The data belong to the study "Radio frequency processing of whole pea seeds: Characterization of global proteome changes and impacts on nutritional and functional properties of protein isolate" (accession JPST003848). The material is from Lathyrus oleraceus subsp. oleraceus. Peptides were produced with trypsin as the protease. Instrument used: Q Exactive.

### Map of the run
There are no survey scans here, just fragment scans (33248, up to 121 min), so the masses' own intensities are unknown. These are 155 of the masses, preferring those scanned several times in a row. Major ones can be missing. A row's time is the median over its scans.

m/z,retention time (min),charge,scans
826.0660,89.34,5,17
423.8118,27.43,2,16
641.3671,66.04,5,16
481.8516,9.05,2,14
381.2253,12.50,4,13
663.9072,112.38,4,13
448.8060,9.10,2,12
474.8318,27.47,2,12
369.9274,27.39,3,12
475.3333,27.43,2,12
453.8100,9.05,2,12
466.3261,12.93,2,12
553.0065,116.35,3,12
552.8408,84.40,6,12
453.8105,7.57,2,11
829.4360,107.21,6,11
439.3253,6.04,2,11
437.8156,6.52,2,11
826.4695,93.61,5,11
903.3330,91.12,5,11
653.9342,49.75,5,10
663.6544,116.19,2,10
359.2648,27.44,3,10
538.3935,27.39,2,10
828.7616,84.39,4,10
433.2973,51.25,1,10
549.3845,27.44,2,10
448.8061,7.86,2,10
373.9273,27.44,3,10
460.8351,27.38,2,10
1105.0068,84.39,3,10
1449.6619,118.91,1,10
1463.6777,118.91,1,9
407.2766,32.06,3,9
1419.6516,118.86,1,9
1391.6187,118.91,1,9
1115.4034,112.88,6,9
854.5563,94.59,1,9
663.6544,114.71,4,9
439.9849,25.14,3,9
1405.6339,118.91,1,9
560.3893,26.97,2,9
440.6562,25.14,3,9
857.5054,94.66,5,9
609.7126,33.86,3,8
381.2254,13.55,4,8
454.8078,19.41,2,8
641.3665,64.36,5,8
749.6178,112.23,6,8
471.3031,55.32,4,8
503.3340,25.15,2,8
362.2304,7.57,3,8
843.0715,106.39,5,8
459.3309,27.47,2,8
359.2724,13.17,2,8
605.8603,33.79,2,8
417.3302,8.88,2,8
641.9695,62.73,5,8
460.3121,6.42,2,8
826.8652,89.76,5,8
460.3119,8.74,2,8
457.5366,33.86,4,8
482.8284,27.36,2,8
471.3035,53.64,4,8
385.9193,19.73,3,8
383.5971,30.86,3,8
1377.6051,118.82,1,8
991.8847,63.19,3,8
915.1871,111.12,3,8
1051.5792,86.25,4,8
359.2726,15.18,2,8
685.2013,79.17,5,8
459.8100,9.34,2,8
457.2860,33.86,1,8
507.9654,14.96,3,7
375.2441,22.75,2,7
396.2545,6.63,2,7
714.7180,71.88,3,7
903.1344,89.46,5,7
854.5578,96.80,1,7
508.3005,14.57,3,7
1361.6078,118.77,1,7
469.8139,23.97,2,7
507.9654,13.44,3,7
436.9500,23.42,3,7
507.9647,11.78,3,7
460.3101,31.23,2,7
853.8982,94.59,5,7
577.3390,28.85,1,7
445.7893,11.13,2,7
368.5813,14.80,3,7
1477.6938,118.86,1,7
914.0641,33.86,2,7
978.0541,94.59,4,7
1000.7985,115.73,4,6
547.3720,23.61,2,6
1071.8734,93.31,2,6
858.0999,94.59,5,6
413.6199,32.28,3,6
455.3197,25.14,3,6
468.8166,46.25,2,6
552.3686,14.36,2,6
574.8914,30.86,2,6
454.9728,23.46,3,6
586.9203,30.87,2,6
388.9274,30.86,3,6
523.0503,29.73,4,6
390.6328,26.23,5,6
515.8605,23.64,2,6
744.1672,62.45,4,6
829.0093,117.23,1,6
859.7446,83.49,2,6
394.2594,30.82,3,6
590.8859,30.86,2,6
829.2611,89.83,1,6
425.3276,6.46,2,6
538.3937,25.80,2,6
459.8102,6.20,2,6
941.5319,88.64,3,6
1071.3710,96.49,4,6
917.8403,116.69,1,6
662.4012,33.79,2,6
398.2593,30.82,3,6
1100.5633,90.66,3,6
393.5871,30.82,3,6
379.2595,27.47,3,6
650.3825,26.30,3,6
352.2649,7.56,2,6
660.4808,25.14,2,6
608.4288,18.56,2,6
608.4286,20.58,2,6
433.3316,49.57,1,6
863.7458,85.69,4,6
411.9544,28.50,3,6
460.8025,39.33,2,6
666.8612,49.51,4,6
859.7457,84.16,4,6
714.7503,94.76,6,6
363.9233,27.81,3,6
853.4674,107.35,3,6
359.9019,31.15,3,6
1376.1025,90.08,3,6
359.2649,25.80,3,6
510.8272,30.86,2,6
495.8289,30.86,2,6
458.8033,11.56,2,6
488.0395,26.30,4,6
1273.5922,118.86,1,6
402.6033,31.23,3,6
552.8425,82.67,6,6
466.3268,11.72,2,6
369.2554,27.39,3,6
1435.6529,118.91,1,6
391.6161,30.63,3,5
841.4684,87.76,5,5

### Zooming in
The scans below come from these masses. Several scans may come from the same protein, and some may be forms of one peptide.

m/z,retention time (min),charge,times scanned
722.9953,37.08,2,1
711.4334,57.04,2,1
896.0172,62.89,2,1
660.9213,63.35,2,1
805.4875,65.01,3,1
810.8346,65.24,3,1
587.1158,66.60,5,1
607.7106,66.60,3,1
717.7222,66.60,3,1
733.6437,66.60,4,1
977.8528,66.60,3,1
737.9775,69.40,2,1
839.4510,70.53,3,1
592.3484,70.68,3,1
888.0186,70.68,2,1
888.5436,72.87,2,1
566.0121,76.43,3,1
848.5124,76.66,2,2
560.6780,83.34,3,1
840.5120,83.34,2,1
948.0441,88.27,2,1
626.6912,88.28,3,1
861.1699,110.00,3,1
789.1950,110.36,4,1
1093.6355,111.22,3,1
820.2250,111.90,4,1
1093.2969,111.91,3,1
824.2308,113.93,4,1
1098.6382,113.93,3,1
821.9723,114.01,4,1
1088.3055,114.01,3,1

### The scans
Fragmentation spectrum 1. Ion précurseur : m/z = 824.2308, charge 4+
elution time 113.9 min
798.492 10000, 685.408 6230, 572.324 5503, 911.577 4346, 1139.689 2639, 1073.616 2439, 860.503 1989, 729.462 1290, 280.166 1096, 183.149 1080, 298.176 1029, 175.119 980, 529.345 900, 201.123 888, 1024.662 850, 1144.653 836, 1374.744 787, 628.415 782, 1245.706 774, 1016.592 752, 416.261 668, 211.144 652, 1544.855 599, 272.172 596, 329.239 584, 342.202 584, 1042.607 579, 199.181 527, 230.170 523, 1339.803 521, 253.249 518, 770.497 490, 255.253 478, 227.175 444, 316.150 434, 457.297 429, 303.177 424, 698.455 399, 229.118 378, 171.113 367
Fragment annotation: 175.119 is y1, 303.177 is y2, 416.261 is y3, 529.345 is y4, 628.415 is y5, 729.462 is y6, 860.503 is y7, 1016.592 is y9, 1073.616 is y10, 1144.653 is y11, 1245.706 is y12, 1374.744 is y13, 1544.855 is y15, 329.239 is b1, 457.297 is b2, 572.324 is b3, 685.408 is b4, 798.492 is b5, 911.577 is b6, 1024.662 is b7, 1139.689 is b8, 1339.803 is b10, 770.497 is a5, 171.113 is int LG, 183.149 is int PL-CO, 199.181 is int LL-CO, 201.123 is int VT, 211.144 is int PL, 227.175 is int LL, 229.118 is int DL, 280.166 is int VTP-H2O, 298.176 is int VTP, 316.150 is int DVT, 342.202 is int DLL, 230.170 is whole tag
First choice: [TMT6plex]-VQDLLLLDVTPLSLGLETAGGVMTVLIQR
Match confidence: near certain
Protein: a variant or close relative of Heat shock protein hsp70 (hsp70, Q40980)

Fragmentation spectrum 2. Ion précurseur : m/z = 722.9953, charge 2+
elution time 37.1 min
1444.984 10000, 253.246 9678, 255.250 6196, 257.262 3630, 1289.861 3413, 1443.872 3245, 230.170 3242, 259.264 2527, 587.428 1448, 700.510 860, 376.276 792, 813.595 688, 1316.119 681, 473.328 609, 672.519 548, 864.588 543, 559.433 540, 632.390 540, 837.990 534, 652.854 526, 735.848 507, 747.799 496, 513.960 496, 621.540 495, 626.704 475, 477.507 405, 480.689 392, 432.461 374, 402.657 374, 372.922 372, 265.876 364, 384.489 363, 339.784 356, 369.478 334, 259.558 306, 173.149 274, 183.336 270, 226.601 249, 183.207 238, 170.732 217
Fragment annotation: 376.276 is y1, 632.390 is y4, 587.428 is b1, 700.510 is b2, 813.595 is b3, 559.433 is a1, 672.519 is a2, 1444.984 is parent, 230.170 is whole tag
First choice: [TMT6plex]-K[TMT6plex]ILGQAK[TMT6plex]
Match confidence: very likely
Protein: Elongation factor 1-gamma (KIW84_040009, A0A9D4X517)

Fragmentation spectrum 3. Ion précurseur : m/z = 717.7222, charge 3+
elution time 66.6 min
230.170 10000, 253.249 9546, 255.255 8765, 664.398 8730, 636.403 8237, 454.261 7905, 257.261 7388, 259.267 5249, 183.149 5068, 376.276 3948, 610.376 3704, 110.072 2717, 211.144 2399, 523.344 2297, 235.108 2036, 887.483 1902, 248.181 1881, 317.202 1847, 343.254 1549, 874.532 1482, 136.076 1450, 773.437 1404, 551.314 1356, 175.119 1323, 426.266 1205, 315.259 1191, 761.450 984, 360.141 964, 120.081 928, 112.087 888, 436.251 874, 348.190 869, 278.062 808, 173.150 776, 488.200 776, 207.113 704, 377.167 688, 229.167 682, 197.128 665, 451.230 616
Fragment annotation: 376.276 is y1, 523.344 is y2, 610.376 is y3, 773.437 is y4, 887.483 is y5, 317.202 is b1, 454.261 is b2, 551.314 is b3, 664.398 is b4, 761.450 is b5, 874.532 is b6, 436.251 is b2-H2O, 426.266 is a2, 636.403 is a4, 360.141 is int PIC[+45.9877], 488.200 is int PIC[+45.9877]Q, 110.072 is imm(H), 120.081 is imm(F), 136.076 is imm(Y), 230.170 is whole tag
First choice: [+229.1629]-SHPLPIC[+45.9877]QINYSFK[+229.1629]
Match confidence: very likely
Protein: Water stress and hypersensitive response domain-containing protein (KIW84_045346, A0A9D5AWM0)

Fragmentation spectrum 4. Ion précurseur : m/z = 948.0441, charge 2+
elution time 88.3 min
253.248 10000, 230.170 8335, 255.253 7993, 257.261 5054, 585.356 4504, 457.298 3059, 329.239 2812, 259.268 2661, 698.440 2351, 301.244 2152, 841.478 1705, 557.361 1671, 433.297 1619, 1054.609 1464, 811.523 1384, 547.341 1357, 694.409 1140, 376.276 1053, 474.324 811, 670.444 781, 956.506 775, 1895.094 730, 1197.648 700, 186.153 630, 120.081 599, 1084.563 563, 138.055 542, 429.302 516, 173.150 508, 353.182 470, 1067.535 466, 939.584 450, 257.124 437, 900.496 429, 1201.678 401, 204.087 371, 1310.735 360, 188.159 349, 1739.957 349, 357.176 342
Fragment annotation: 376.276 is y1, 433.297 is y2, 547.341 is y3, 694.409 is y4, 841.478 is y5, 956.506 is y6, 1084.563 is y7, 1197.648 is y8, 1310.735 is y9, 329.239 is b1, 457.298 is b2, 585.356 is b3, 698.440 is b4, 811.523 is b5, 939.584 is b6, 1054.609 is b7, 1201.678 is b8, 1067.535 is y7-NH3, 301.244 is a1, 429.302 is a2, 557.361 is a3, 670.444 is a4, 257.124 is int QQ, 357.176 is int LQD, 120.081 is imm(F), 230.170 is whole tag
First choice: [TMT6plex]-VQQLLQDFFNGK[TMT6plex]
Match confidence: near certain
Protein: Heat shock protein hsp70 (hsp70, Q40980)

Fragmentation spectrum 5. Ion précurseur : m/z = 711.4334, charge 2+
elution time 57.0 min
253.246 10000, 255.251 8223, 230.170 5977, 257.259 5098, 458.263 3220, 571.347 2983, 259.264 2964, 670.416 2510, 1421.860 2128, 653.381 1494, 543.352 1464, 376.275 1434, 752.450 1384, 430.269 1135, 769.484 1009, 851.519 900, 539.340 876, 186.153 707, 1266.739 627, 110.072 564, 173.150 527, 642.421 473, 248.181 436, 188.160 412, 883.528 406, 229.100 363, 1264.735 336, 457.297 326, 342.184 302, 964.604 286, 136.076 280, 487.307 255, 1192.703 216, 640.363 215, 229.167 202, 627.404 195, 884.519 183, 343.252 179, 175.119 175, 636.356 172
Fragment annotation: 376.275 is y1, 539.340 is y2, 653.381 is y3, 752.450 is y4, 851.519 is y5, 964.604 is y6, 458.263 is b2, 571.347 is b3, 670.416 is b4, 769.484 is b5, 883.528 is b6, 636.356 is y3-NH3, 430.269 is a2, 543.352 is a3, 642.421 is a4, 1421.860 is parent, 136.076 is imm(Y), 230.170 is whole tag
First choice: [TMT6plex]-PMIVVNYK[TMT6plex]
Match confidence: near certain
Protein: Heat shock protein hsp70 (hsp70, Q40980)

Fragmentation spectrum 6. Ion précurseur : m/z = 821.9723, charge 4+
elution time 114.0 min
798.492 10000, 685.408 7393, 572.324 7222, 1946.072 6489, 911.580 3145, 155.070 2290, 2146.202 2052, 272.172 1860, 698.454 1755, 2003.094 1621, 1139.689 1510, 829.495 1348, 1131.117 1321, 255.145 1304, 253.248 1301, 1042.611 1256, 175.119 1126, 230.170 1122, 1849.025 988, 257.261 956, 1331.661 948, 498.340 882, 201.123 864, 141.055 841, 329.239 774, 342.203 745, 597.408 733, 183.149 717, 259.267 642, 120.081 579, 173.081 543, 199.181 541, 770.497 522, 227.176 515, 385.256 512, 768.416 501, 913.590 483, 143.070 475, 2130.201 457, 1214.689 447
Fragment annotation: 175.119 is y1, 272.172 is y2, 385.256 is y3, 498.340 is y4, 597.408 is y5, 698.454 is y6, 829.495 is y7, 1042.611 is y10, 1214.689 is y12, 768.416 is y15++, 1849.025 is y18, 1946.072 is y19, 2146.202 is y21, 1131.117 is y22++, 329.239 is b1, 572.324 is b3, 685.408 is b4, 798.492 is b5, 911.580 is b6, 1139.689 is b8, 255.145 is y2-NH3, 770.497 is a5, 199.181 is int LL-CO, 201.123 is int VT, 227.176 is int LL, 342.203 is int DLL, 230.170 is whole tag
First choice: [TMT6plex]-VQDLLLLDVTPLSLGLETAGGVMTVLIPR and a sodium ion in place of a proton (+21.982 Da), position not fixed by the fragments
Match confidence: very likely
Protein: Heat shock protein hsp70 (hsp70, Q40980)

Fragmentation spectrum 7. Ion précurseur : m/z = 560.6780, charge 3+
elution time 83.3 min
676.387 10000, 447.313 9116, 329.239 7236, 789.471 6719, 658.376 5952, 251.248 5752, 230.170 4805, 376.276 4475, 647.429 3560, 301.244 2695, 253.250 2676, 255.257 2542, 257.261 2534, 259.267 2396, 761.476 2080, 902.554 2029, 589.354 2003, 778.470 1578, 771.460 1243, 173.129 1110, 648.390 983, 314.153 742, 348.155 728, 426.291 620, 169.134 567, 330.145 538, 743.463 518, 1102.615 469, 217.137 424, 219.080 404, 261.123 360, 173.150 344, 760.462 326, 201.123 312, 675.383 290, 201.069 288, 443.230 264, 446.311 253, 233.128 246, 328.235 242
Fragment annotation: 376.276 is y1, 447.313 is y2, 647.429 is y4, 778.470 is y5, 329.239 is b1, 426.291 is b2, 589.354 is b3, 676.387 is b4, 789.471 is b5, 902.554 is b6, 760.462 is y5-H2O, 658.376 is b4-H2O, 771.460 is b5-H2O, 1102.615 is b8-H2O, 301.244 is a1, 648.390 is a4, 761.476 is a5, 173.129 is int SI-CO, 201.069 is int MS-H2O, 201.123 is int SI, 219.080 is int MS, 233.128 is int PY-CO, 261.123 is int PY, 330.145 is int PYS-H2O, 348.155 is int PYS, 230.170 is whole tag
First choice: [TMT6plex]-VPYSILMSLAK[TMT6plex]
Match confidence: near certain
Protein: Water stress and hypersensitive response domain-containing protein (KIW84_045346, A0A9D5AWM0)

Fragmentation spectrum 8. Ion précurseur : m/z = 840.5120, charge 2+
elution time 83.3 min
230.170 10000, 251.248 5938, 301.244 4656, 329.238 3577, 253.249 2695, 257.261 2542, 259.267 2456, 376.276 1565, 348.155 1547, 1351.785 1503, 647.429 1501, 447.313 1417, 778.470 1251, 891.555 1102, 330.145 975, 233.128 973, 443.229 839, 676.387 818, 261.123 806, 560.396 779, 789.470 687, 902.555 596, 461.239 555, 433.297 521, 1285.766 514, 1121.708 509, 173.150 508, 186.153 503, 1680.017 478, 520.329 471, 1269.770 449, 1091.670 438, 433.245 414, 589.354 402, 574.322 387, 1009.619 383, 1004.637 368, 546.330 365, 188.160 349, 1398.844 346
Same neutral mass as scan 7, at another charge and at about the same time. The peaks in common include that scan's b3, b4, b5, b6, y1, y2, y4 and y5.
Fragment annotation: 376.276 is y1, 447.313 is y2, 560.396 is y3, 647.429 is y4, 778.470 is y5, 891.555 is y6, 1004.637 is y7, 1091.670 is y8, 1351.785 is y10, 329.238 is b1, 589.354 is b3, 676.387 is b4, 789.470 is b5, 902.555 is b6, 301.244 is a1, 1680.017 is parent, 330.145 is int PYS-H2O, 348.155 is int PYS, 461.239 is int PYSI, 574.322 is int PYSIL, 230.170 is whole tag
First choice: [TMT6plex]-VPYSILMSLAK[TMT6plex]
Match confidence: near certain
Protein: Water stress and hypersensitive response domain-containing protein (KIW84_045346, A0A9D5AWM0)

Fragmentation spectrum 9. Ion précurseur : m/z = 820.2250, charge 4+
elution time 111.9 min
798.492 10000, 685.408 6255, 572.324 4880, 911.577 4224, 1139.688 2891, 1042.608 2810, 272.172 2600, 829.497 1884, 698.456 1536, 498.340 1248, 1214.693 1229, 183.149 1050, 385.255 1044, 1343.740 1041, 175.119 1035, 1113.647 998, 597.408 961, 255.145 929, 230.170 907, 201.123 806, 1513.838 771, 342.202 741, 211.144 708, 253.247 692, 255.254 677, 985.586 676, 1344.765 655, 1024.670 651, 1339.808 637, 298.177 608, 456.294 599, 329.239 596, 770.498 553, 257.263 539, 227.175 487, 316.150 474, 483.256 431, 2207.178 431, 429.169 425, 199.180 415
Fragment annotation: 175.119 is y1, 272.172 is y2, 385.255 is y3, 498.340 is y4, 597.408 is y5, 698.456 is y6, 829.497 is y7, 985.586 is y9, 1042.608 is y10, 1113.647 is y11, 1214.693 is y12, 1343.740 is y13, 1513.838 is y15, 329.239 is b1, 572.324 is b3, 685.408 is b4, 798.492 is b5, 911.577 is b6, 1024.670 is b7, 1139.688 is b8, 1339.808 is b10, 255.145 is y2-NH3, 1344.765 is y26-H2O++, 770.498 is a5, 183.149 is int PL-CO, 199.180 is int LL-CO, 201.123 is int VT, 211.144 is int PL, 227.175 is int LL, 298.177 is int VTP, 316.150 is int DVT, 342.202 is int DLL, 483.256 is int PLSQG, 230.170 is whole tag
First choice: [TMT6plex]-VQDLLLLDVTPLSQGLETAGGVMTVLIPR
Match confidence: near certain
Protein: a variant or close relative of Heat shock protein hsp70 (hsp70, Q40980)

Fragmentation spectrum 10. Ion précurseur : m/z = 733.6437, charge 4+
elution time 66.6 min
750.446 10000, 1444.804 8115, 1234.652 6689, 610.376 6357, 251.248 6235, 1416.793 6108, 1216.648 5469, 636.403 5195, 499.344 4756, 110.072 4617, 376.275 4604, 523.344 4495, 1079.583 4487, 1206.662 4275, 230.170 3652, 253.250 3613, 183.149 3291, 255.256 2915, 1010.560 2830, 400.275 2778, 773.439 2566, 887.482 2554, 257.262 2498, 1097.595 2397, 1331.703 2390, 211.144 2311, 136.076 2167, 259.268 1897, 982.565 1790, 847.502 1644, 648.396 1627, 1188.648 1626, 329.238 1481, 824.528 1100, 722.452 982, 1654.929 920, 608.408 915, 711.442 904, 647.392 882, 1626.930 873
Relative to scan 3, the neutral mass is about 780.40 Da heavier. Shared peaks include that scan's y1, y2, y3, y4 and y5. Moved by the same mass: that scan's b1 to 1097.595 (b8 here), b2 to 1234.652 (b9 here), b3 to 1331.703 (b10 here), b6 to 1654.929 (b13 here).
Fragment annotation: 376.275 is y1, 523.344 is y2, 610.376 is y3, 773.439 is y4, 887.482 is y5, 329.238 is b1, 400.275 is b2, 499.344 is b3, 636.403 is b4, 750.446 is b5, 847.502 is b6, 1010.560 is b7, 1097.595 is b8, 1234.652 is b9, 1331.703 is b10, 1654.929 is b13, 1079.583 is b8-H2O, 1216.648 is b9-H2O, 608.408 is a4, 722.452 is a5, 982.565 is a7, 1206.662 is a9, 1626.930 is a13, 183.149 is int PL-CO, 211.144 is int PL, 110.072 is imm(H), 136.076 is imm(Y), 230.170 is whole tag
First choice: [+229.1629]-VAVHNPYSHPLPIC[+45.9877]QINYSFK[+229.1629]
Match confidence: very likely
Protein: Water stress and hypersensitive response domain-containing protein (KIW84_045346, A0A9D5AWM0)

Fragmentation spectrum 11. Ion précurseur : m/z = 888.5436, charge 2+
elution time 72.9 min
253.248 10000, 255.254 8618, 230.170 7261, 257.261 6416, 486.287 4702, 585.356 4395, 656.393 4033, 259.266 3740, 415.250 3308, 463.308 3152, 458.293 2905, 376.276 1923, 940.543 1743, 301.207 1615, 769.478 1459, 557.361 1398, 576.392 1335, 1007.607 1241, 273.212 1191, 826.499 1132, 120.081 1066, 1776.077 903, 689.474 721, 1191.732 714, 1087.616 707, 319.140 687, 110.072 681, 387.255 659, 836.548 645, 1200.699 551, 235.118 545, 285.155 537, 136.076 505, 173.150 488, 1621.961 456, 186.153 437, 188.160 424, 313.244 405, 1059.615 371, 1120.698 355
Fragment annotation: 376.276 is y1, 463.308 is y2, 576.392 is y3, 689.474 is y4, 836.548 is y5, 1007.607 is y7, 1120.698 is y8, 1191.732 is y9, 301.207 is b1, 415.250 is b2, 486.287 is b3, 585.356 is b4, 656.393 is b5, 769.478 is b6, 826.499 is b7, 940.543 is b8, 1087.616 is b9, 1200.699 is b10, 273.212 is a1, 387.255 is a2, 458.293 is a3, 557.361 is a4, 1059.615 is a9, 1776.077 is parent, 285.155 is int NAV, 319.140 is int GNF, 120.081 is imm(F), 230.170 is whole tag
First choice: [TMT6plex]-ANAVALGNFLISK[TMT6plex]
Match confidence: near certain
Protein: Serine hydroxymethyltransferase (KIW84_052968, A0A9D4WP21)

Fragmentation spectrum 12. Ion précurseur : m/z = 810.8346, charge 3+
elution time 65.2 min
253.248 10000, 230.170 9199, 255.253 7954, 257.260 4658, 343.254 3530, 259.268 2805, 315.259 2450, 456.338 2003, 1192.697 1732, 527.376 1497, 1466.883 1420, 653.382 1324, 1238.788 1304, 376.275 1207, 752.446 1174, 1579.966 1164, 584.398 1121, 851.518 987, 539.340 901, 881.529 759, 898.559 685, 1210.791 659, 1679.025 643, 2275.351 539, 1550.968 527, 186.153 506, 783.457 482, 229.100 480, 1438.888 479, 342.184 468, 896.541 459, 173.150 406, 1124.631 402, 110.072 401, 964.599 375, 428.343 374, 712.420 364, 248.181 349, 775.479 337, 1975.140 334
Compared with scan 5, this peptide measures about 1008.63 Da heavier. Shared peaks include that scan's y1, y2, y3, y4, y5 and y6. Shifted by that mass: that scan's b2 to 1466.883 (b10 here), b3 to 1579.966 (b11 here), b4 to 1679.025 (b12 here).
Fragment annotation: 376.275 is y1, 539.340 is y2, 653.382 is y3, 752.446 is y4, 851.518 is y5, 964.599 is y6, 1192.697 is y8, 775.479 is y9++, 1975.140 is y14, 343.254 is b1, 456.338 is b2, 527.376 is b3, 584.398 is b4, 881.529 is b7, 1238.788 is b8, 1466.883 is b10, 1579.966 is b11, 1679.025 is b12, 315.259 is a1, 428.343 is a2, 1210.791 is a8, 1438.888 is a10, 342.184 is int PMI, 230.170 is whole tag
First choice: [TMT6plex]-IIAGPAEK[TMT6plex]PMIVVNYK[TMT6plex]
Match confidence: near certain
Protein: a variant or close relative of Heat shock protein hsp70 (hsp70, Q40980)

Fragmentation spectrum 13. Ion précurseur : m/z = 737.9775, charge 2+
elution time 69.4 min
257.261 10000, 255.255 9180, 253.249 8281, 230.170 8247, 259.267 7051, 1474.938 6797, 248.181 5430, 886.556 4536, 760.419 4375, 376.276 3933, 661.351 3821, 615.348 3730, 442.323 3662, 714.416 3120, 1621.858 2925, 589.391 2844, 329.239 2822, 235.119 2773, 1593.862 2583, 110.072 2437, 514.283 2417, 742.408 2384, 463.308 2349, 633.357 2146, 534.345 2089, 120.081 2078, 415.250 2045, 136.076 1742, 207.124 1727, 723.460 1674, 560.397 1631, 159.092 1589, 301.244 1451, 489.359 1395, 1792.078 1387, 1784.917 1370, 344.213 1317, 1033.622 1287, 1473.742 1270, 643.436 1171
Fragment annotation: 376.276 is y1, 463.308 is y2, 534.345 is y3, 886.556 is y7, 1033.622 is y8, 329.239 is b1, 442.323 is b2, 589.391 is b3, 301.244 is a1, 1474.938 is parent, 120.081 is imm(F), 230.170 is whole tag
First choice: [TMT6plex]-VLFPALAASK[TMT6plex]
Match confidence: near certain
Protein: glutathione transferase (KIW84_020470, A0A9D4Y5S3)

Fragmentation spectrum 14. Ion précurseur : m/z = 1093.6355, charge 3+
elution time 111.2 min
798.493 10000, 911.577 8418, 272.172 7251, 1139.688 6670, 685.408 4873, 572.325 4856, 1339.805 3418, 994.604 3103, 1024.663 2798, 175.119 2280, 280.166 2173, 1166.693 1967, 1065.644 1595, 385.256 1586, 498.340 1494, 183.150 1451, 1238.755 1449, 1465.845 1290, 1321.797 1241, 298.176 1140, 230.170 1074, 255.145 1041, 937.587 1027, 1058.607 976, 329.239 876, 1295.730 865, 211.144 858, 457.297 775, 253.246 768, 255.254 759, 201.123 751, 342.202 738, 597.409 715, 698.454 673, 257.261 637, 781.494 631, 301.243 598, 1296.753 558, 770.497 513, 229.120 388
Against scan 6, the neutral mass is about 5.98 Da lighter. Shared peaks include scan 6's b6, b8, y1, y2, y3, y4, y5 and y6.
Fragment annotation: 175.119 is y1, 272.172 is y2, 385.256 is y3, 498.340 is y4, 597.409 is y5, 698.454 is y6, 1058.607 is y10, 329.239 is b1, 457.297 is b2, 572.325 is b3, 685.408 is b4, 798.493 is b5, 911.577 is b6, 1024.663 is b7, 1139.688 is b8, 1238.755 is b9, 1339.805 is b10, 255.145 is y2-NH3, 781.494 is y7-CH4SO, 937.587 is y9-CH4SO, 994.604 is y10-CH4SO, 1065.644 is y11-CH4SO, 1166.693 is y12-CH4SO, 1295.730 is y13-CH4SO, 1465.845 is y15-CH4SO, 1321.797 is b10-H2O, 301.243 is a1, 770.497 is a5, 183.150 is int PL-CO, 201.123 is int VT, 211.144 is int PL, 229.120 is int DL, 280.166 is int VTP-H2O, 298.176 is int VTP, 342.202 is int DLL, 230.170 is whole tag
First choice: [TMT6plex]-VQDLLLLDVTPLSLGLETAGGVM[Oxidation]TVLIPR
Match confidence: near certain
Protein: Heat shock protein hsp70 (hsp70, Q40980)

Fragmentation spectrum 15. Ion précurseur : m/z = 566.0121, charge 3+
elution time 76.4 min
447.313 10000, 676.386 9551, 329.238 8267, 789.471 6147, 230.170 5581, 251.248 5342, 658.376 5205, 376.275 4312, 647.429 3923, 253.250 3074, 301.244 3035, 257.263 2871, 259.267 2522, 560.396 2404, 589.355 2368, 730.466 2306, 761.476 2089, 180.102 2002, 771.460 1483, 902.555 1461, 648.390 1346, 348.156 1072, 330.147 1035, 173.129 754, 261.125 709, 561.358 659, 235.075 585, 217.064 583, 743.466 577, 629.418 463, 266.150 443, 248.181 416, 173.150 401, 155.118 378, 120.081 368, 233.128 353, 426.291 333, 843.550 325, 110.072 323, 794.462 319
Against scan 7, the neutral mass is about 16.00 Da heavier. Recurring here: scan 7's b2, b3, b4, b5, b6, y1, y2 and y4. Shifted by that mass: scan 7's y5 to 794.462.
Fragment annotation: 376.275 is y1, 447.313 is y2, 560.396 is y3, 647.429 is y4, 794.462 is y5, 329.238 is b1, 426.291 is b2, 589.355 is b3, 676.386 is b4, 789.471 is b5, 902.555 is b6, 629.418 is y4-H2O, 730.466 is y5-CH4SO, 843.550 is y6-CH4SO, 658.376 is b4-H2O, 771.460 is b5-H2O, 301.244 is a1, 561.358 is a3, 648.390 is a4, 761.476 is a5, 217.064 is int M[Oxidation]S-H2O, 233.128 is int PY-CO, 235.075 is int M[Oxidation]S, 261.125 is int PY, 330.147 is int PYS-H2O, 348.156 is int PYS, 230.170 is whole tag
First choice: [TMT6plex]-VPYSILM[Oxidation]SLAK[TMT6plex]
Match confidence: near certain
Protein: Water stress and hypersensitive response domain-containing protein (KIW84_045346, A0A9D5AWM0)

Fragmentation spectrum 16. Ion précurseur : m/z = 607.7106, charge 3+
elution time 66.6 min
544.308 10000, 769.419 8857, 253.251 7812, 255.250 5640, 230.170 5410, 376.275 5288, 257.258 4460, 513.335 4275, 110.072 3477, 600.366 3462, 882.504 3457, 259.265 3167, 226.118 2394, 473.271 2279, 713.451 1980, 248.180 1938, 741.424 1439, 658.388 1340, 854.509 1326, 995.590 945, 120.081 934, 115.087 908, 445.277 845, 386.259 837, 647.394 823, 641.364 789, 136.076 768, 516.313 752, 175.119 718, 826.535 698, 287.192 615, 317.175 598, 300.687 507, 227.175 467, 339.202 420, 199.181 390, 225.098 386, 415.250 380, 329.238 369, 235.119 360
Fragment annotation: 376.275 is y1, 513.335 is y2, 600.366 is y3, 300.687 is y3++, 713.451 is y4, 826.535 is y5, 287.192 is b1, 473.271 is b2, 544.308 is b3, 641.364 is b4, 769.419 is b5, 882.504 is b6, 995.590 is b7, 445.277 is a2, 516.313 is a3, 741.424 is a5, 854.509 is a6, 199.181 is int LL-CO, 225.098 is int SH, 226.118 is int PQ, 227.175 is int LL, 339.202 is int PQL, 110.072 is imm(H), 230.170 is whole tag
First choice: [TMT6plex]-GWAPQLLILSHK[TMT6plex]
Match confidence: near certain
Protein: Glycosyltransferase (KIW84_024100, A0A9D4YFM0)

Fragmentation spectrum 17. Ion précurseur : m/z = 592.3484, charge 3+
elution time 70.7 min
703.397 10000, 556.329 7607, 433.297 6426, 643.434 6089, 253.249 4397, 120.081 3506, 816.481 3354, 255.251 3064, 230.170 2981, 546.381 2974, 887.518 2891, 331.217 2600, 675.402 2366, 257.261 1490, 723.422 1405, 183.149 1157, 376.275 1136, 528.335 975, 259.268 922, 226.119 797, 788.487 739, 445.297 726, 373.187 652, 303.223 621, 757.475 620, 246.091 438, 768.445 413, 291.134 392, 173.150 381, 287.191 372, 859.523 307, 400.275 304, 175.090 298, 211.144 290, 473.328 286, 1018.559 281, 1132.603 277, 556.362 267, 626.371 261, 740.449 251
Fragment annotation: 376.275 is y1, 433.297 is y2, 546.381 is y3, 643.434 is y4, 757.475 is y5, 331.217 is b1, 556.329 is b3, 703.397 is b4, 816.481 is b5, 887.518 is b6, 1018.559 is b7, 1132.603 is b8, 740.449 is y5-NH3, 303.223 is a1, 400.275 is a2, 528.335 is a3, 675.402 is a4, 788.487 is a5, 859.523 is a6, 183.149 is int PL-CO, 211.144 is int PL, 226.119 is int PQ, 246.091 is int MN, 373.187 is int PQF, 120.081 is imm(F), 230.170 is whole tag
First choice: [TMT6plex]-TPQFLAMNPLGK[TMT6plex]
Match confidence: near certain
Protein: Elongation factor 1-gamma (KIW84_040009, A0A9D4X517)

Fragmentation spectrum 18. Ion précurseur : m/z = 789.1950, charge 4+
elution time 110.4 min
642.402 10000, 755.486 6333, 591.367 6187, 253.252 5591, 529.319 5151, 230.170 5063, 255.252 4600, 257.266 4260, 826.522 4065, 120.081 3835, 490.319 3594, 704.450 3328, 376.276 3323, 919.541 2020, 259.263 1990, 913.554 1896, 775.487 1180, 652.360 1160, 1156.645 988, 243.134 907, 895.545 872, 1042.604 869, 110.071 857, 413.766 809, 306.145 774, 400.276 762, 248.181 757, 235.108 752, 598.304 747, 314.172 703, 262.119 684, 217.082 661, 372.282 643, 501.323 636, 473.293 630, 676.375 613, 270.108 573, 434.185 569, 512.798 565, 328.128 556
Fragment annotation: 376.276 is y1, 490.319 is y2, 591.367 is y3, 704.450 is y4, 775.487 is y5, 919.541 is y7, 400.276 is b2, 529.319 is b3, 642.402 is b4, 755.486 is b5, 826.522 is b6, 913.554 is b7, 1042.604 is b8, 1156.645 is b9, 473.293 is y2-NH3, 895.545 is b7-H2O, 372.282 is a2, 501.323 is a3, 217.082 is int SE, 235.108 is int SF, 243.134 is int IE, 262.119 is int NF, 306.145 is int SFA, 314.172 is int IEA, 120.081 is imm(F), 230.170 is whole tag
First choice: [TMT6plex]-GIELIASENFTSFAVIEALGSALTNK[TMT6plex]
Match confidence: near certain
Protein: Serine hydroxymethyltransferase (KIW84_052968, A0A9D4WP21)

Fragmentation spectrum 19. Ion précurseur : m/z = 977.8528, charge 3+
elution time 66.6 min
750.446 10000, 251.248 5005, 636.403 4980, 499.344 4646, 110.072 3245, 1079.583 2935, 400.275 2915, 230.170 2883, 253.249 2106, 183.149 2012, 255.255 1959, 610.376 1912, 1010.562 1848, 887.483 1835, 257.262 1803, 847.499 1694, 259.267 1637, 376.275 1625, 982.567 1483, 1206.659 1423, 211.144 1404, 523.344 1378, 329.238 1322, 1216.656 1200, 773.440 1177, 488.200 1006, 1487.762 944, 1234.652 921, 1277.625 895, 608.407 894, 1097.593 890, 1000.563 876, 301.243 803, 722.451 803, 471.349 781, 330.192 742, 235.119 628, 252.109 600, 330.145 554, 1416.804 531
Same neutral mass as scan 10, at another charge and at about the same time. Recurring here: scan 10's b7, b8, b9, y1, y2, y3, y4 and y5.
Fragment annotation: 376.275 is y1, 523.344 is y2, 610.376 is y3, 773.440 is y4, 887.483 is y5, 1000.563 is y6, 1277.625 is y8, 1487.762 is y10, 329.238 is b1, 400.275 is b2, 499.344 is b3, 636.403 is b4, 750.446 is b5, 847.499 is b6, 1010.562 is b7, 1097.593 is b8, 1234.652 is b9, 1079.583 is b8-H2O, 301.243 is a1, 471.349 is a3, 608.407 is a4, 722.451 is a5, 982.567 is a7, 1206.659 is a9, 183.149 is int PL-CO, 211.144 is int PL, 235.119 is int HP, 252.109 is int HN, 488.200 is int PIC[+45.9877]Q, 110.072 is imm(H), 230.170 is whole tag
First choice: [+229.1629]-VAVHNPYSHPLPIC[+45.9877]QINYSFK[+229.1629]
Match confidence: very likely
Protein: Water stress and hypersensitive response domain-containing protein (KIW84_045346, A0A9D5AWM0)

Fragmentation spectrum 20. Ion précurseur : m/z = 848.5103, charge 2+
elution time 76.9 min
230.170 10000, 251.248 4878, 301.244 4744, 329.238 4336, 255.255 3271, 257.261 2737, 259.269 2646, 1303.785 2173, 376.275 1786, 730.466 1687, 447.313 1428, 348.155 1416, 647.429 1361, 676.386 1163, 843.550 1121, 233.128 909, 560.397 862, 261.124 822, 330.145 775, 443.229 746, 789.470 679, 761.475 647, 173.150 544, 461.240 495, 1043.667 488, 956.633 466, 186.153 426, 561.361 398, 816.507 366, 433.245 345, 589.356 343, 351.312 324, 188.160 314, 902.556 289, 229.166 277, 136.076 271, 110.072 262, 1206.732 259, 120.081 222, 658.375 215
The same neutral mass as scan 15, in a different charge state and at about the same time. The peaks in common include scan 15's b3, b4, b5, b6, y1, y2, y3 and y4.
Fragment annotation: 376.275 is y1, 447.313 is y2, 560.397 is y3, 647.429 is y4, 329.238 is b1, 589.356 is b3, 676.386 is b4, 789.470 is b5, 902.556 is b6, 730.466 is y5-CH4SO, 843.550 is y6-CH4SO, 956.633 is y7-CH4SO, 1043.667 is y8-CH4SO, 1206.732 is y9-CH4SO, 1303.785 is y10-CH4SO, 658.375 is b4-H2O, 301.244 is a1, 561.361 is a3, 761.475 is a5, 816.507 is parent-CH4SO++, 330.145 is int PYS-H2O, 348.155 is int PYS, 461.240 is int PYSI, 136.076 is imm(Y), 230.170 is whole tag
First choice: [TMT6plex]-VPYSILM[Oxidation]SLAK[TMT6plex]
Match confidence: near certain
Protein: Water stress and hypersensitive response domain-containing protein (KIW84_045346, A0A9D5AWM0)

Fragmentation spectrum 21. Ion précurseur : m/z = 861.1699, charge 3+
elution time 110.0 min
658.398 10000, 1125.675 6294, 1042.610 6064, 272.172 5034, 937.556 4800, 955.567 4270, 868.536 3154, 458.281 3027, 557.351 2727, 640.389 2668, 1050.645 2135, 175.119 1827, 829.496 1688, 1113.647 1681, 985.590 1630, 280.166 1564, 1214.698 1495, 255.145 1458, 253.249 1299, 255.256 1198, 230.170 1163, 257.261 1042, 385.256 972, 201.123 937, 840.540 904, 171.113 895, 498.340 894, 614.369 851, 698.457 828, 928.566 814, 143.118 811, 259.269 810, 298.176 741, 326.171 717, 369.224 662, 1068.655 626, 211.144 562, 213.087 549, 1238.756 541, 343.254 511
Compared with scan 14, this peptide measures about 697.40 Da lighter. The peaks in common include scan 14's y1, y2, y3, y4 and y6.
Fragment annotation: 175.119 is y1, 272.172 is y2, 385.256 is y3, 498.340 is y4, 698.457 is y6, 829.496 is y7, 928.566 is y8, 985.590 is y9, 1042.610 is y10, 1113.647 is y11, 1214.698 is y12, 343.254 is b1, 458.281 is b2, 557.351 is b3, 658.398 is b4, 868.536 is b6, 955.567 is b7, 1068.655 is b8, 1125.675 is b9, 1238.756 is b10, 255.145 is y2-NH3, 640.389 is b4-H2O, 937.556 is b7-H2O, 1050.645 is b8-H2O, 840.540 is a6, 143.118 is int LG-CO, 171.113 is int LG, 201.123 is int VT, 211.144 is int PL, 280.166 is int VTP-H2O, 298.176 is int VTP, 230.170 is whole tag
First choice: [TMT6plex]-LDVTPLSLGLETAGGVMTVLIPR
Match confidence: near certain
Protein: Heat shock protein hsp70 (hsp70, Q40980)

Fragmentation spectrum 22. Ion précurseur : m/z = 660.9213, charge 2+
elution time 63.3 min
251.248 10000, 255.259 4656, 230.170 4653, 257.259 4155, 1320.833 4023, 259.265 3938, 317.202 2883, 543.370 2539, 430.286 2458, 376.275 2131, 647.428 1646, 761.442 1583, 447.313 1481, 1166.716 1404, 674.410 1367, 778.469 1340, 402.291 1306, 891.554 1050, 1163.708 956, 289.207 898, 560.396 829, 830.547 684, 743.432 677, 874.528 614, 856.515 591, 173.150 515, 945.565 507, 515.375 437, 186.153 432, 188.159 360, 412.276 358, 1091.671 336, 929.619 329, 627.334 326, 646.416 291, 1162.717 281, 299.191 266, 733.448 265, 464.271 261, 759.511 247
Against scan 8, the neutral mass is about 359.18 Da lighter. Recurring here: scan 8's y1, y2, y3, y4, y5 and y6. Moved by the same mass: that scan's b4 to 317.202 (b1 here), b5 to 430.286 (b2 here), b6 to 543.370 (b3 here).
Fragment annotation: 376.275 is y1, 447.313 is y2, 560.396 is y3, 647.428 is y4, 778.469 is y5, 891.554 is y6, 317.202 is b1, 430.286 is b2, 543.370 is b3, 674.410 is b4, 761.442 is b5, 874.528 is b6, 945.565 is b7, 412.276 is b2-H2O, 743.432 is b5-H2O, 856.515 is b6-H2O, 289.207 is a1, 402.291 is a2, 515.375 is a3, 646.416 is a4, 733.448 is a5, 1320.833 is parent, 230.170 is whole tag
First choice: [TMT6plex]-SILMSLAK[TMT6plex]
Match confidence: near certain
Protein: Water stress and hypersensitive response domain-containing protein (KIW84_045346, A0A9D5AWM0)

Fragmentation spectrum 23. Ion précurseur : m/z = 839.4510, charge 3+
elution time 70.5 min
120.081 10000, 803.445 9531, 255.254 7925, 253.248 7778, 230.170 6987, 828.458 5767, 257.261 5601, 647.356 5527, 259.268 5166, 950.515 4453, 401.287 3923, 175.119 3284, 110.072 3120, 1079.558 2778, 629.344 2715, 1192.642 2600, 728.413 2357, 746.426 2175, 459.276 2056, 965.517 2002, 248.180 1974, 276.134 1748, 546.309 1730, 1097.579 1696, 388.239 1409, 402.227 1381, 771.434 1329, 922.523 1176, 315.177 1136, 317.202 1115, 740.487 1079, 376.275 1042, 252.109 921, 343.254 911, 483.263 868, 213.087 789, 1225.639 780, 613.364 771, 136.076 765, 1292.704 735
Fragment annotation: 175.119 is y1, 401.287 is y3, 613.364 is y5, 771.434 is y7, 828.458 is y8, 965.517 is y9, 483.263 is y9++, 1079.558 is y10, 1192.642 is y11, 317.202 is b1, 388.239 is b2, 459.276 is b3, 546.309 is b4, 647.356 is b5, 746.426 is b6, 803.445 is b7, 950.515 is b8, 1097.579 is b9, 1225.639 is b10, 629.344 is b5-H2O, 728.413 is b6-H2O, 922.523 is a8, 213.087 is int PD, 252.109 is int NH, 276.134 is int FQ, 110.072 is imm(H), 120.081 is imm(F), 230.170 is whole tag
First choice: [TMT6plex]-SAASTVGFFQVINHGASPDLLR
Match confidence: near certain
Protein: Fe2OG dioxygenase domain-containing protein (KIW84_061262, A0A9D4W1Y6)

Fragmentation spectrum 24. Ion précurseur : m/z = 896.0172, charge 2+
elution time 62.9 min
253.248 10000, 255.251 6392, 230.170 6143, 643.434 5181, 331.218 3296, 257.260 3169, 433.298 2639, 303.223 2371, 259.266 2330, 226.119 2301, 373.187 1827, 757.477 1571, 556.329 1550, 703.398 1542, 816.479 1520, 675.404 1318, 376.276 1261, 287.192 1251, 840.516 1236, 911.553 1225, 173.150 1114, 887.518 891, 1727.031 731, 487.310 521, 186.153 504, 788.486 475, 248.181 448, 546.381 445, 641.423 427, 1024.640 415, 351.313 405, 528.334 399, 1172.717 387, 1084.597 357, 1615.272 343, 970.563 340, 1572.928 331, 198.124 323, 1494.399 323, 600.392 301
Relative to scan 17, the neutral mass is about 16.00 Da heavier. Shared peaks include that scan's b4, b5, b6, y1, y2, y3, y4 and y5.
Fragment annotation: 376.276 is y1, 433.298 is y2, 546.381 is y3, 643.434 is y4, 757.477 is y5, 331.218 is b1, 556.329 is b3, 703.398 is b4, 816.479 is b5, 887.518 is b6, 840.516 is y6-CH4SO, 911.553 is y7-CH4SO, 1024.640 is y8-CH4SO, 1084.597 is b8-CH4SO, 303.223 is a1, 528.334 is a3, 675.404 is a4, 788.486 is a5, 373.187 is int PQF, 230.170 is whole tag
First choice: [TMT6plex]-TPQFLAM[Oxidation]NPLGK[TMT6plex]
Match confidence: near certain
Protein: Elongation factor 1-gamma (KIW84_040009, A0A9D4X517)

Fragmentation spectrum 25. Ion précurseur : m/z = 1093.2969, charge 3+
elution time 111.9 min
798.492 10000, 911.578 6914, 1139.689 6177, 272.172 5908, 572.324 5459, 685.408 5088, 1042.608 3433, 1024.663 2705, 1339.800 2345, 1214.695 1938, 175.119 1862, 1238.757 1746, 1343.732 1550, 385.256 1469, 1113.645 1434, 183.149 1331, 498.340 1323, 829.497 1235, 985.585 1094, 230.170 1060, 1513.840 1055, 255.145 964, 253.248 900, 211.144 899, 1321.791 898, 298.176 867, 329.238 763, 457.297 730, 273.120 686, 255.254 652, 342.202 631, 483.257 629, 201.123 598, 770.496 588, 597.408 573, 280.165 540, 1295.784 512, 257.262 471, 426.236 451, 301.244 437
Same neutral mass as scan 9, at another charge and at about the same time. Shared peaks include that scan's y5, y7, y9, y10, y11, y12, y13 and y15.
Fragment annotation: 175.119 is y1, 272.172 is y2, 385.256 is y3, 498.340 is y4, 597.408 is y5, 829.497 is y7, 985.585 is y9, 1042.608 is y10, 1113.645 is y11, 1214.695 is y12, 1343.732 is y13, 1513.840 is y15, 329.238 is b1, 457.297 is b2, 572.324 is b3, 685.408 is b4, 798.492 is b5, 911.578 is b6, 1024.663 is b7, 1139.689 is b8, 1238.757 is b9, 1339.800 is b10, 255.145 is y2-NH3, 1321.791 is b10-H2O, 301.244 is a1, 770.496 is a5, 183.149 is int PL-CO, 201.123 is int VT, 211.144 is int PL, 273.120 is int SQG, 280.165 is int VTP-H2O, 298.176 is int VTP, 342.202 is int DLL, 426.236 is int PLSQ, 483.257 is int PLSQG, 230.170 is whole tag
First choice: [TMT6plex]-VQDLLLLDVTPLSQGLETAGGVMTVLIPR
Match confidence: near certain
Protein: a variant or close relative of Heat shock protein hsp70 (hsp70, Q40980)

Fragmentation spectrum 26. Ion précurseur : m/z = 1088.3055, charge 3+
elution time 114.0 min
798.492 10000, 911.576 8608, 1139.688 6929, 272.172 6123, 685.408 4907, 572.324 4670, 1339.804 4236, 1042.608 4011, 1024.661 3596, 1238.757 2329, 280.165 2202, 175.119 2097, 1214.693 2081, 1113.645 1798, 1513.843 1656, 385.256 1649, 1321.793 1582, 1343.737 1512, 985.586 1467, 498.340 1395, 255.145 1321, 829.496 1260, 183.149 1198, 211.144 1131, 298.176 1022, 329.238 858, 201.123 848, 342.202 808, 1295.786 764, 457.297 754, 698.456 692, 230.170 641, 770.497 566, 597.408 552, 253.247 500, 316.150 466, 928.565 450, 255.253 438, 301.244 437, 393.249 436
Compared with scan 14, this peptide measures about 15.99 Da lighter. Recurring here: scan 14's b9, b10, y1, y2, y3, y4, y5 and y6. Moved by the same mass: that scan's y10 to 1042.608.
Fragment annotation: 175.119 is y1, 272.172 is y2, 385.256 is y3, 498.340 is y4, 597.408 is y5, 698.456 is y6, 829.496 is y7, 928.565 is y8, 985.586 is y9, 1042.608 is y10, 1113.645 is y11, 1214.693 is y12, 1343.737 is y13, 1513.843 is y15, 329.238 is b1, 457.297 is b2, 572.324 is b3, 685.408 is b4, 798.492 is b5, 911.576 is b6, 1024.661 is b7, 1139.688 is b8, 1238.757 is b9, 1339.804 is b10, 255.145 is y2-NH3, 1321.793 is b10-H2O, 301.244 is a1, 770.497 is a5, 183.149 is int PL-CO, 201.123 is int VT, 211.144 is int PL, 280.165 is int VTP-H2O, 298.176 is int VTP, 316.150 is int DVT, 342.202 is int DLL, 230.170 is whole tag
First choice: [TMT6plex]-VQDLLLLDVTPLSLGLETAGGVMTVLIPR
Match confidence: near certain
Protein: Heat shock protein hsp70 (hsp70, Q40980)

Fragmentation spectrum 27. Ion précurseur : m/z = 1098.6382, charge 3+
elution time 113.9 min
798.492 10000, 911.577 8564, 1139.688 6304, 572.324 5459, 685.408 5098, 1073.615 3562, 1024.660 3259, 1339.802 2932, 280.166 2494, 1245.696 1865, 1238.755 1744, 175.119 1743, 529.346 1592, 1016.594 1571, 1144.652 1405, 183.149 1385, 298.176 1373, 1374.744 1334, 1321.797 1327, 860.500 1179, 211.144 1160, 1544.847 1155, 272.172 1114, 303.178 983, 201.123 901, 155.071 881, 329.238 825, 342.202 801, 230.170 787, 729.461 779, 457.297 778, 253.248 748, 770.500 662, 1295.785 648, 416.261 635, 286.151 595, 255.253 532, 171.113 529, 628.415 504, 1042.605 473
Same neutral mass as scan 1, at another charge and at about the same time. Shared peaks include that scan's y6, y7, y9, y10, y11, y12, y13 and y15.
Fragment annotation: 175.119 is y1, 303.178 is y2, 416.261 is y3, 529.346 is y4, 628.415 is y5, 729.461 is y6, 860.500 is y7, 1016.594 is y9, 1073.615 is y10, 1144.652 is y11, 1245.696 is y12, 1374.744 is y13, 1544.847 is y15, 329.238 is b1, 457.297 is b2, 572.324 is b3, 685.408 is b4, 798.492 is b5, 911.577 is b6, 1024.660 is b7, 1139.688 is b8, 1238.755 is b9, 1339.802 is b10, 286.151 is y2-NH3, 1321.797 is b10-H2O, 770.500 is a5, 171.113 is int LG, 183.149 is int PL-CO, 201.123 is int VT, 211.144 is int PL, 280.166 is int VTP-H2O, 298.176 is int VTP, 342.202 is int DLL, 230.170 is whole tag
First choice: [TMT6plex]-VQDLLLLDVTPLSLGLETAGGVMTVLIQR
Match confidence: near certain
Protein: a variant or close relative of Heat shock protein hsp70 (hsp70, Q40980)

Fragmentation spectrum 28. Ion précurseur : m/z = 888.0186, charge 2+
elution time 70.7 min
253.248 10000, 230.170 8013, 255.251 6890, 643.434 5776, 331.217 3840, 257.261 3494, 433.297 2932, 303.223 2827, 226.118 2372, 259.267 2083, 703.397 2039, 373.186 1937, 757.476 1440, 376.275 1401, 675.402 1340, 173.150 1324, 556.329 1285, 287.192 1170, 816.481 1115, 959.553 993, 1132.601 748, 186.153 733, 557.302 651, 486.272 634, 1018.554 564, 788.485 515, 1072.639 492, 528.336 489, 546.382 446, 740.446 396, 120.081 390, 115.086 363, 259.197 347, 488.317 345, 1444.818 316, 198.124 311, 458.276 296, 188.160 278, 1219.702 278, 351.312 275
The same neutral mass as scan 17, in a different charge state and at about the same time. Shared peaks include that scan's b5, b7, b8, y1, y2, y3, y4 and y5.
Fragment annotation: 376.275 is y1, 433.297 is y2, 546.382 is y3, 643.434 is y4, 757.476 is y5, 959.553 is y7, 1072.639 is y8, 1219.702 is y9, 1444.818 is y11, 331.217 is b1, 556.329 is b3, 703.397 is b4, 816.481 is b5, 1018.554 is b7, 1132.601 is b8, 740.446 is y5-NH3, 303.223 is a1, 528.336 is a3, 675.402 is a4, 788.485 is a5, 373.186 is int PQF, 486.272 is int PQFL, 120.081 is imm(F), 230.170 is whole tag
First choice: [TMT6plex]-TPQFLAMNPLGK[TMT6plex]
Match confidence: near certain
Protein: Elongation factor 1-gamma (KIW84_040009, A0A9D4X517)

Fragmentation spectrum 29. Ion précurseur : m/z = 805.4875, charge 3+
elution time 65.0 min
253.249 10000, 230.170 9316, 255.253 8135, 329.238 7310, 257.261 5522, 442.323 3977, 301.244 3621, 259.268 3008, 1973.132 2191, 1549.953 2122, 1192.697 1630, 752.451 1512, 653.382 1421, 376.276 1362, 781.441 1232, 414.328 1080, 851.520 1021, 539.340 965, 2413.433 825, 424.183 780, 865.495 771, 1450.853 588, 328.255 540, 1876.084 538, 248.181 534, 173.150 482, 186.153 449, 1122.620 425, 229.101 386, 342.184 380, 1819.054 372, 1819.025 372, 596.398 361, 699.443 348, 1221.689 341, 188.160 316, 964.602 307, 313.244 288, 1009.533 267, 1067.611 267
Against scan 5, this peptide measures about 992.59 Da heavier. The peaks in common include that scan's y1, y2, y3, y4, y5 and y6. Shifted by that mass: scan 5's b2 to 1450.853 (b10 here).
Fragment annotation: 376.276 is y1, 539.340 is y2, 653.382 is y3, 752.451 is y4, 851.520 is y5, 964.602 is y6, 1192.697 is y8, 1549.953 is y9, 1819.054 is y12, 1973.132 is y14, 329.238 is b1, 442.323 is b2, 596.398 is b4, 865.495 is b7, 1450.853 is b10, 301.244 is a1, 414.328 is a2, 229.101 is int PM, 342.184 is int PMI, 424.183 is int PGPGD, 699.443 is int K[TMT6plex]PMI, 781.441 is int PGPGDK[TMT6plex], 230.170 is whole tag
First choice: [TMT6plex]-VIPGPGDK[TMT6plex]PMIVVNYK[TMT6plex]
Match confidence: near certain
Protein: a variant or close relative of Heat shock protein hsp70 (hsp70, Q40980)

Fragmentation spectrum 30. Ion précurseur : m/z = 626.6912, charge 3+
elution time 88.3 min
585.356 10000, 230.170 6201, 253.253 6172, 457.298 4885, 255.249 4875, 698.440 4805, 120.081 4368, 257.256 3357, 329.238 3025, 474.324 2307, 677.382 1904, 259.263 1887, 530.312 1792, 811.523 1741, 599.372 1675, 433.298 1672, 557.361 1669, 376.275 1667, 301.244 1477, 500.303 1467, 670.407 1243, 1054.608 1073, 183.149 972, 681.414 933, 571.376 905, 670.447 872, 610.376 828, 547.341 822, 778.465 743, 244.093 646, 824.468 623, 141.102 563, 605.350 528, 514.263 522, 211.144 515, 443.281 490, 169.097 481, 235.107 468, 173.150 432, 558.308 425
Relative to scan 4, the neutral mass is about 17.02 Da lighter. The peaks in common include scan 4's b1, b2, b3, b4, b5, b7, y1 and y2. Moved by the same mass: that scan's y3 to 530.312, y4 to 677.382.
Fragment annotation: 376.275 is y1, 433.298 is y2, 530.312 is y3, 677.382 is y4, 329.238 is b1, 457.298 is b2, 585.356 is b3, 698.440 is b4, 811.523 is b5, 1054.608 is b7, 681.414 is b4-NH3, 301.244 is a1, 557.361 is a3, 670.447 is a4, 244.093 is int QD, 120.081 is imm(F), 230.170 is whole tag
First choice: [TMT6plex]-VQQLLQDFFN[Ammonia-loss]GK[TMT6plex]
Match confidence: likely
Protein: Heat shock protein hsp70 (hsp70, Q40980), if the peptide is right

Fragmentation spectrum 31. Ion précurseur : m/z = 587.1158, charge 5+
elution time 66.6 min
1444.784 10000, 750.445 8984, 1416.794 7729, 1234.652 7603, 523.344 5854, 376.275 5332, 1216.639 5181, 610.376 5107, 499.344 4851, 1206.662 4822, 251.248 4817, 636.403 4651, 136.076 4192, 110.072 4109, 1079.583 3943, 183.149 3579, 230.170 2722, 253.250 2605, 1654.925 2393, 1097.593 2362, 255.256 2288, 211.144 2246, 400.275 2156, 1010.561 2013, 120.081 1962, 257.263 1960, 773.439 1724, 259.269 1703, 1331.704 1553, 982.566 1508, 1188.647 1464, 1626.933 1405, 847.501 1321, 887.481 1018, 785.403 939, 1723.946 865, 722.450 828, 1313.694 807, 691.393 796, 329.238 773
Same neutral mass as scan 10, in a different charge state and at about the same time. Shared peaks include scan 10's b9, b10, b13, y1, y2, y3, y4 and y5.
Fragment annotation: 376.275 is y1, 523.344 is y2, 610.376 is y3, 773.439 is y4, 887.481 is y5, 329.238 is b1, 400.275 is b2, 499.344 is b3, 636.403 is b4, 750.445 is b5, 847.501 is b6, 1010.561 is b7, 1097.593 is b8, 1234.652 is b9, 1331.704 is b10, 1444.784 is b11, 1654.925 is b13, 1079.583 is b8-H2O, 1216.639 is b9-H2O, 1313.694 is b10-H2O, 722.450 is a5, 982.566 is a7, 1206.662 is a9, 1416.794 is a11, 1626.933 is a13, 183.149 is int PL-CO, 211.144 is int PL, 110.072 is imm(H), 120.081 is imm(F), 136.076 is imm(Y), 230.170 is whole tag
First choice: [+229.1629]-VAVHNPYSHPLPIC[+45.9877]QINYSFK[+229.1629]
Match confidence: very likely
Protein: Water stress and hypersensitive response domain-containing protein (KIW84_045346, A0A9D5AWM0)

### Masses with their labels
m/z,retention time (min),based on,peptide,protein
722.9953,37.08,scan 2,[TMT6plex]-K[TMT6plex]ILGQAK[TMT6plex],Elongation factor 1-gamma (A0A9D4X517)
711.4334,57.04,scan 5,[TMT6plex]-PMIVVNYK[TMT6plex],hsp70
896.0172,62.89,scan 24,[TMT6plex]-TPQFLAM[Oxidation]NPLGK[TMT6plex],Elongation factor 1-gamma (A0A9D4X517)
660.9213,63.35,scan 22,[TMT6plex]-SILMSLAK[TMT6plex],Water stress and hypersensitive response domain-containing protein (A0A9D5AWM0)
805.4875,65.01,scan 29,[TMT6plex]-VIPGPGDK[TMT6plex]PMIVVNYK[TMT6plex],a variant or close relative of hsp70
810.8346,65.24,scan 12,[TMT6plex]-IIAGPAEK[TMT6plex]PMIVVNYK[TMT6plex],a variant or close relative of hsp70
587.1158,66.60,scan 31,[+229.1629]-VAVHNPYSHPLPIC[+45.9877]QINYSFK[+229.1629],Water stress and hypersensitive response domain-containing protein (A0A9D5AWM0)
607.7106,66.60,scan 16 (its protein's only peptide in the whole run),[TMT6plex]-GWAPQLLILSHK[TMT6plex],Glycosyltransferase (A0A9D4YFM0) (rests on one peptide)
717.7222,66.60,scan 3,[+229.1629]-SHPLPIC[+45.9877]QINYSFK[+229.1629],Water stress and hypersensitive response domain-containing protein (A0A9D5AWM0)
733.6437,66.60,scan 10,[+229.1629]-VAVHNPYSHPLPIC[+45.9877]QINYSFK[+229.1629],Water stress and hypersensitive response domain-containing protein (A0A9D5AWM0)
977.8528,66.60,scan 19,[+229.1629]-VAVHNPYSHPLPIC[+45.9877]QINYSFK[+229.1629],Water stress and hypersensitive response domain-containing protein (A0A9D5AWM0)
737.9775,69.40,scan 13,[TMT6plex]-VLFPALAASK[TMT6plex],glutathione transferase (A0A9D4Y5S3)
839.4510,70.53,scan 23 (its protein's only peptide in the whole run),[TMT6plex]-SAASTVGFFQVINHGASPDLLR,Fe2OG dioxygenase domain-containing protein (A0A9D4W1Y6) (rests on one peptide)
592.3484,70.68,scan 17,[TMT6plex]-TPQFLAMNPLGK[TMT6plex],Elongation factor 1-gamma (A0A9D4X517)
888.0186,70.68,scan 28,[TMT6plex]-TPQFLAMNPLGK[TMT6plex],Elongation factor 1-gamma (A0A9D4X517)
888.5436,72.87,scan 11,[TMT6plex]-ANAVALGNFLISK[TMT6plex],Serine hydroxymethyltransferase (A0A9D4WP21)
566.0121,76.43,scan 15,[TMT6plex]-VPYSILM[Oxidation]SLAK[TMT6plex],Water stress and hypersensitive response domain-containing protein (A0A9D5AWM0)
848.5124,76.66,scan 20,[TMT6plex]-VPYSILM[Oxidation]SLAK[TMT6plex],Water stress and hypersensitive response domain-containing protein (A0A9D5AWM0)
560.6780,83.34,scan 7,[TMT6plex]-VPYSILMSLAK[TMT6plex],Water stress and hypersensitive response domain-containing protein (A0A9D5AWM0)
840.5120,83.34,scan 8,[TMT6plex]-VPYSILMSLAK[TMT6plex],Water stress and hypersensitive response domain-containing protein (A0A9D5AWM0)
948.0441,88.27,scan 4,[TMT6plex]-VQQLLQDFFNGK[TMT6plex],hsp70
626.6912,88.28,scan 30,[TMT6plex]-VQQLLQDFFN[Ammonia-loss]GK[TMT6plex] (uncertain),"hsp70, if the peptide is right"
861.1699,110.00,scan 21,[TMT6plex]-LDVTPLSLGLETAGGVMTVLIPR,hsp70
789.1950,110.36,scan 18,[TMT6plex]-GIELIASENFTSFAVIEALGSALTNK[TMT6plex],Serine hydroxymethyltransferase (A0A9D4WP21)
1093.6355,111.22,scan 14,[TMT6plex]-VQDLLLLDVTPLSLGLETAGGVM[Oxidation]TVLIPR,hsp70
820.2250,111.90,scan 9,[TMT6plex]-VQDLLLLDVTPLSQGLETAGGVMTVLIPR,a variant or close relative of hsp70
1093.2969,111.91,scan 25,[TMT6plex]-VQDLLLLDVTPLSQGLETAGGVMTVLIPR,a variant or close relative of hsp70
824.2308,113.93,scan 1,[TMT6plex]-VQDLLLLDVTPLSLGLETAGGVMTVLIQR,a variant or close relative of hsp70
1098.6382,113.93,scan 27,[TMT6plex]-VQDLLLLDVTPLSLGLETAGGVMTVLIQR,a variant or close relative of hsp70
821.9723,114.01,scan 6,[TMT6plex]-VQDLLLLDVTPLSLGLETAGGVMTVLIPR with a sodium ion in place of a proton (+21.982 Da) (unlocalised),hsp70
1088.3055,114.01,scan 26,[TMT6plex]-VQDLLLLDVTPLSLGLETAGGVMTVLIPR,hsp70

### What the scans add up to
- Scans 1, 4, 5, 6, 9, 12, 14, 21, 25, 26, 27 and 29: 8 peptides of Heat shock protein hsp70 (hsp70, Q40980) or of its close relatives. Scan 30 may belong here too.
- Scans 2, 17, 24 and 28: 2 peptides of Elongation factor 1-gamma (KIW84_040009, A0A9D4X517). These scans cover residues 42-53 and 201-207 of its 413 residues.
- Scans 3, 7, 8, 10, 15, 19, 20, 22 and 31: 4 peptides of Water stress and hypersensitive response domain-containing protein (KIW84_045346, A0A9D5AWM0). These scans cover residues 45-65 and 96-106 of its 148 residues.
- Scans 11 and 18: 2 peptides of Serine hydroxymethyltransferase (KIW84_052968, A0A9D4WP21). These scans cover residues 33-58 and 320-332 of its 471 residues.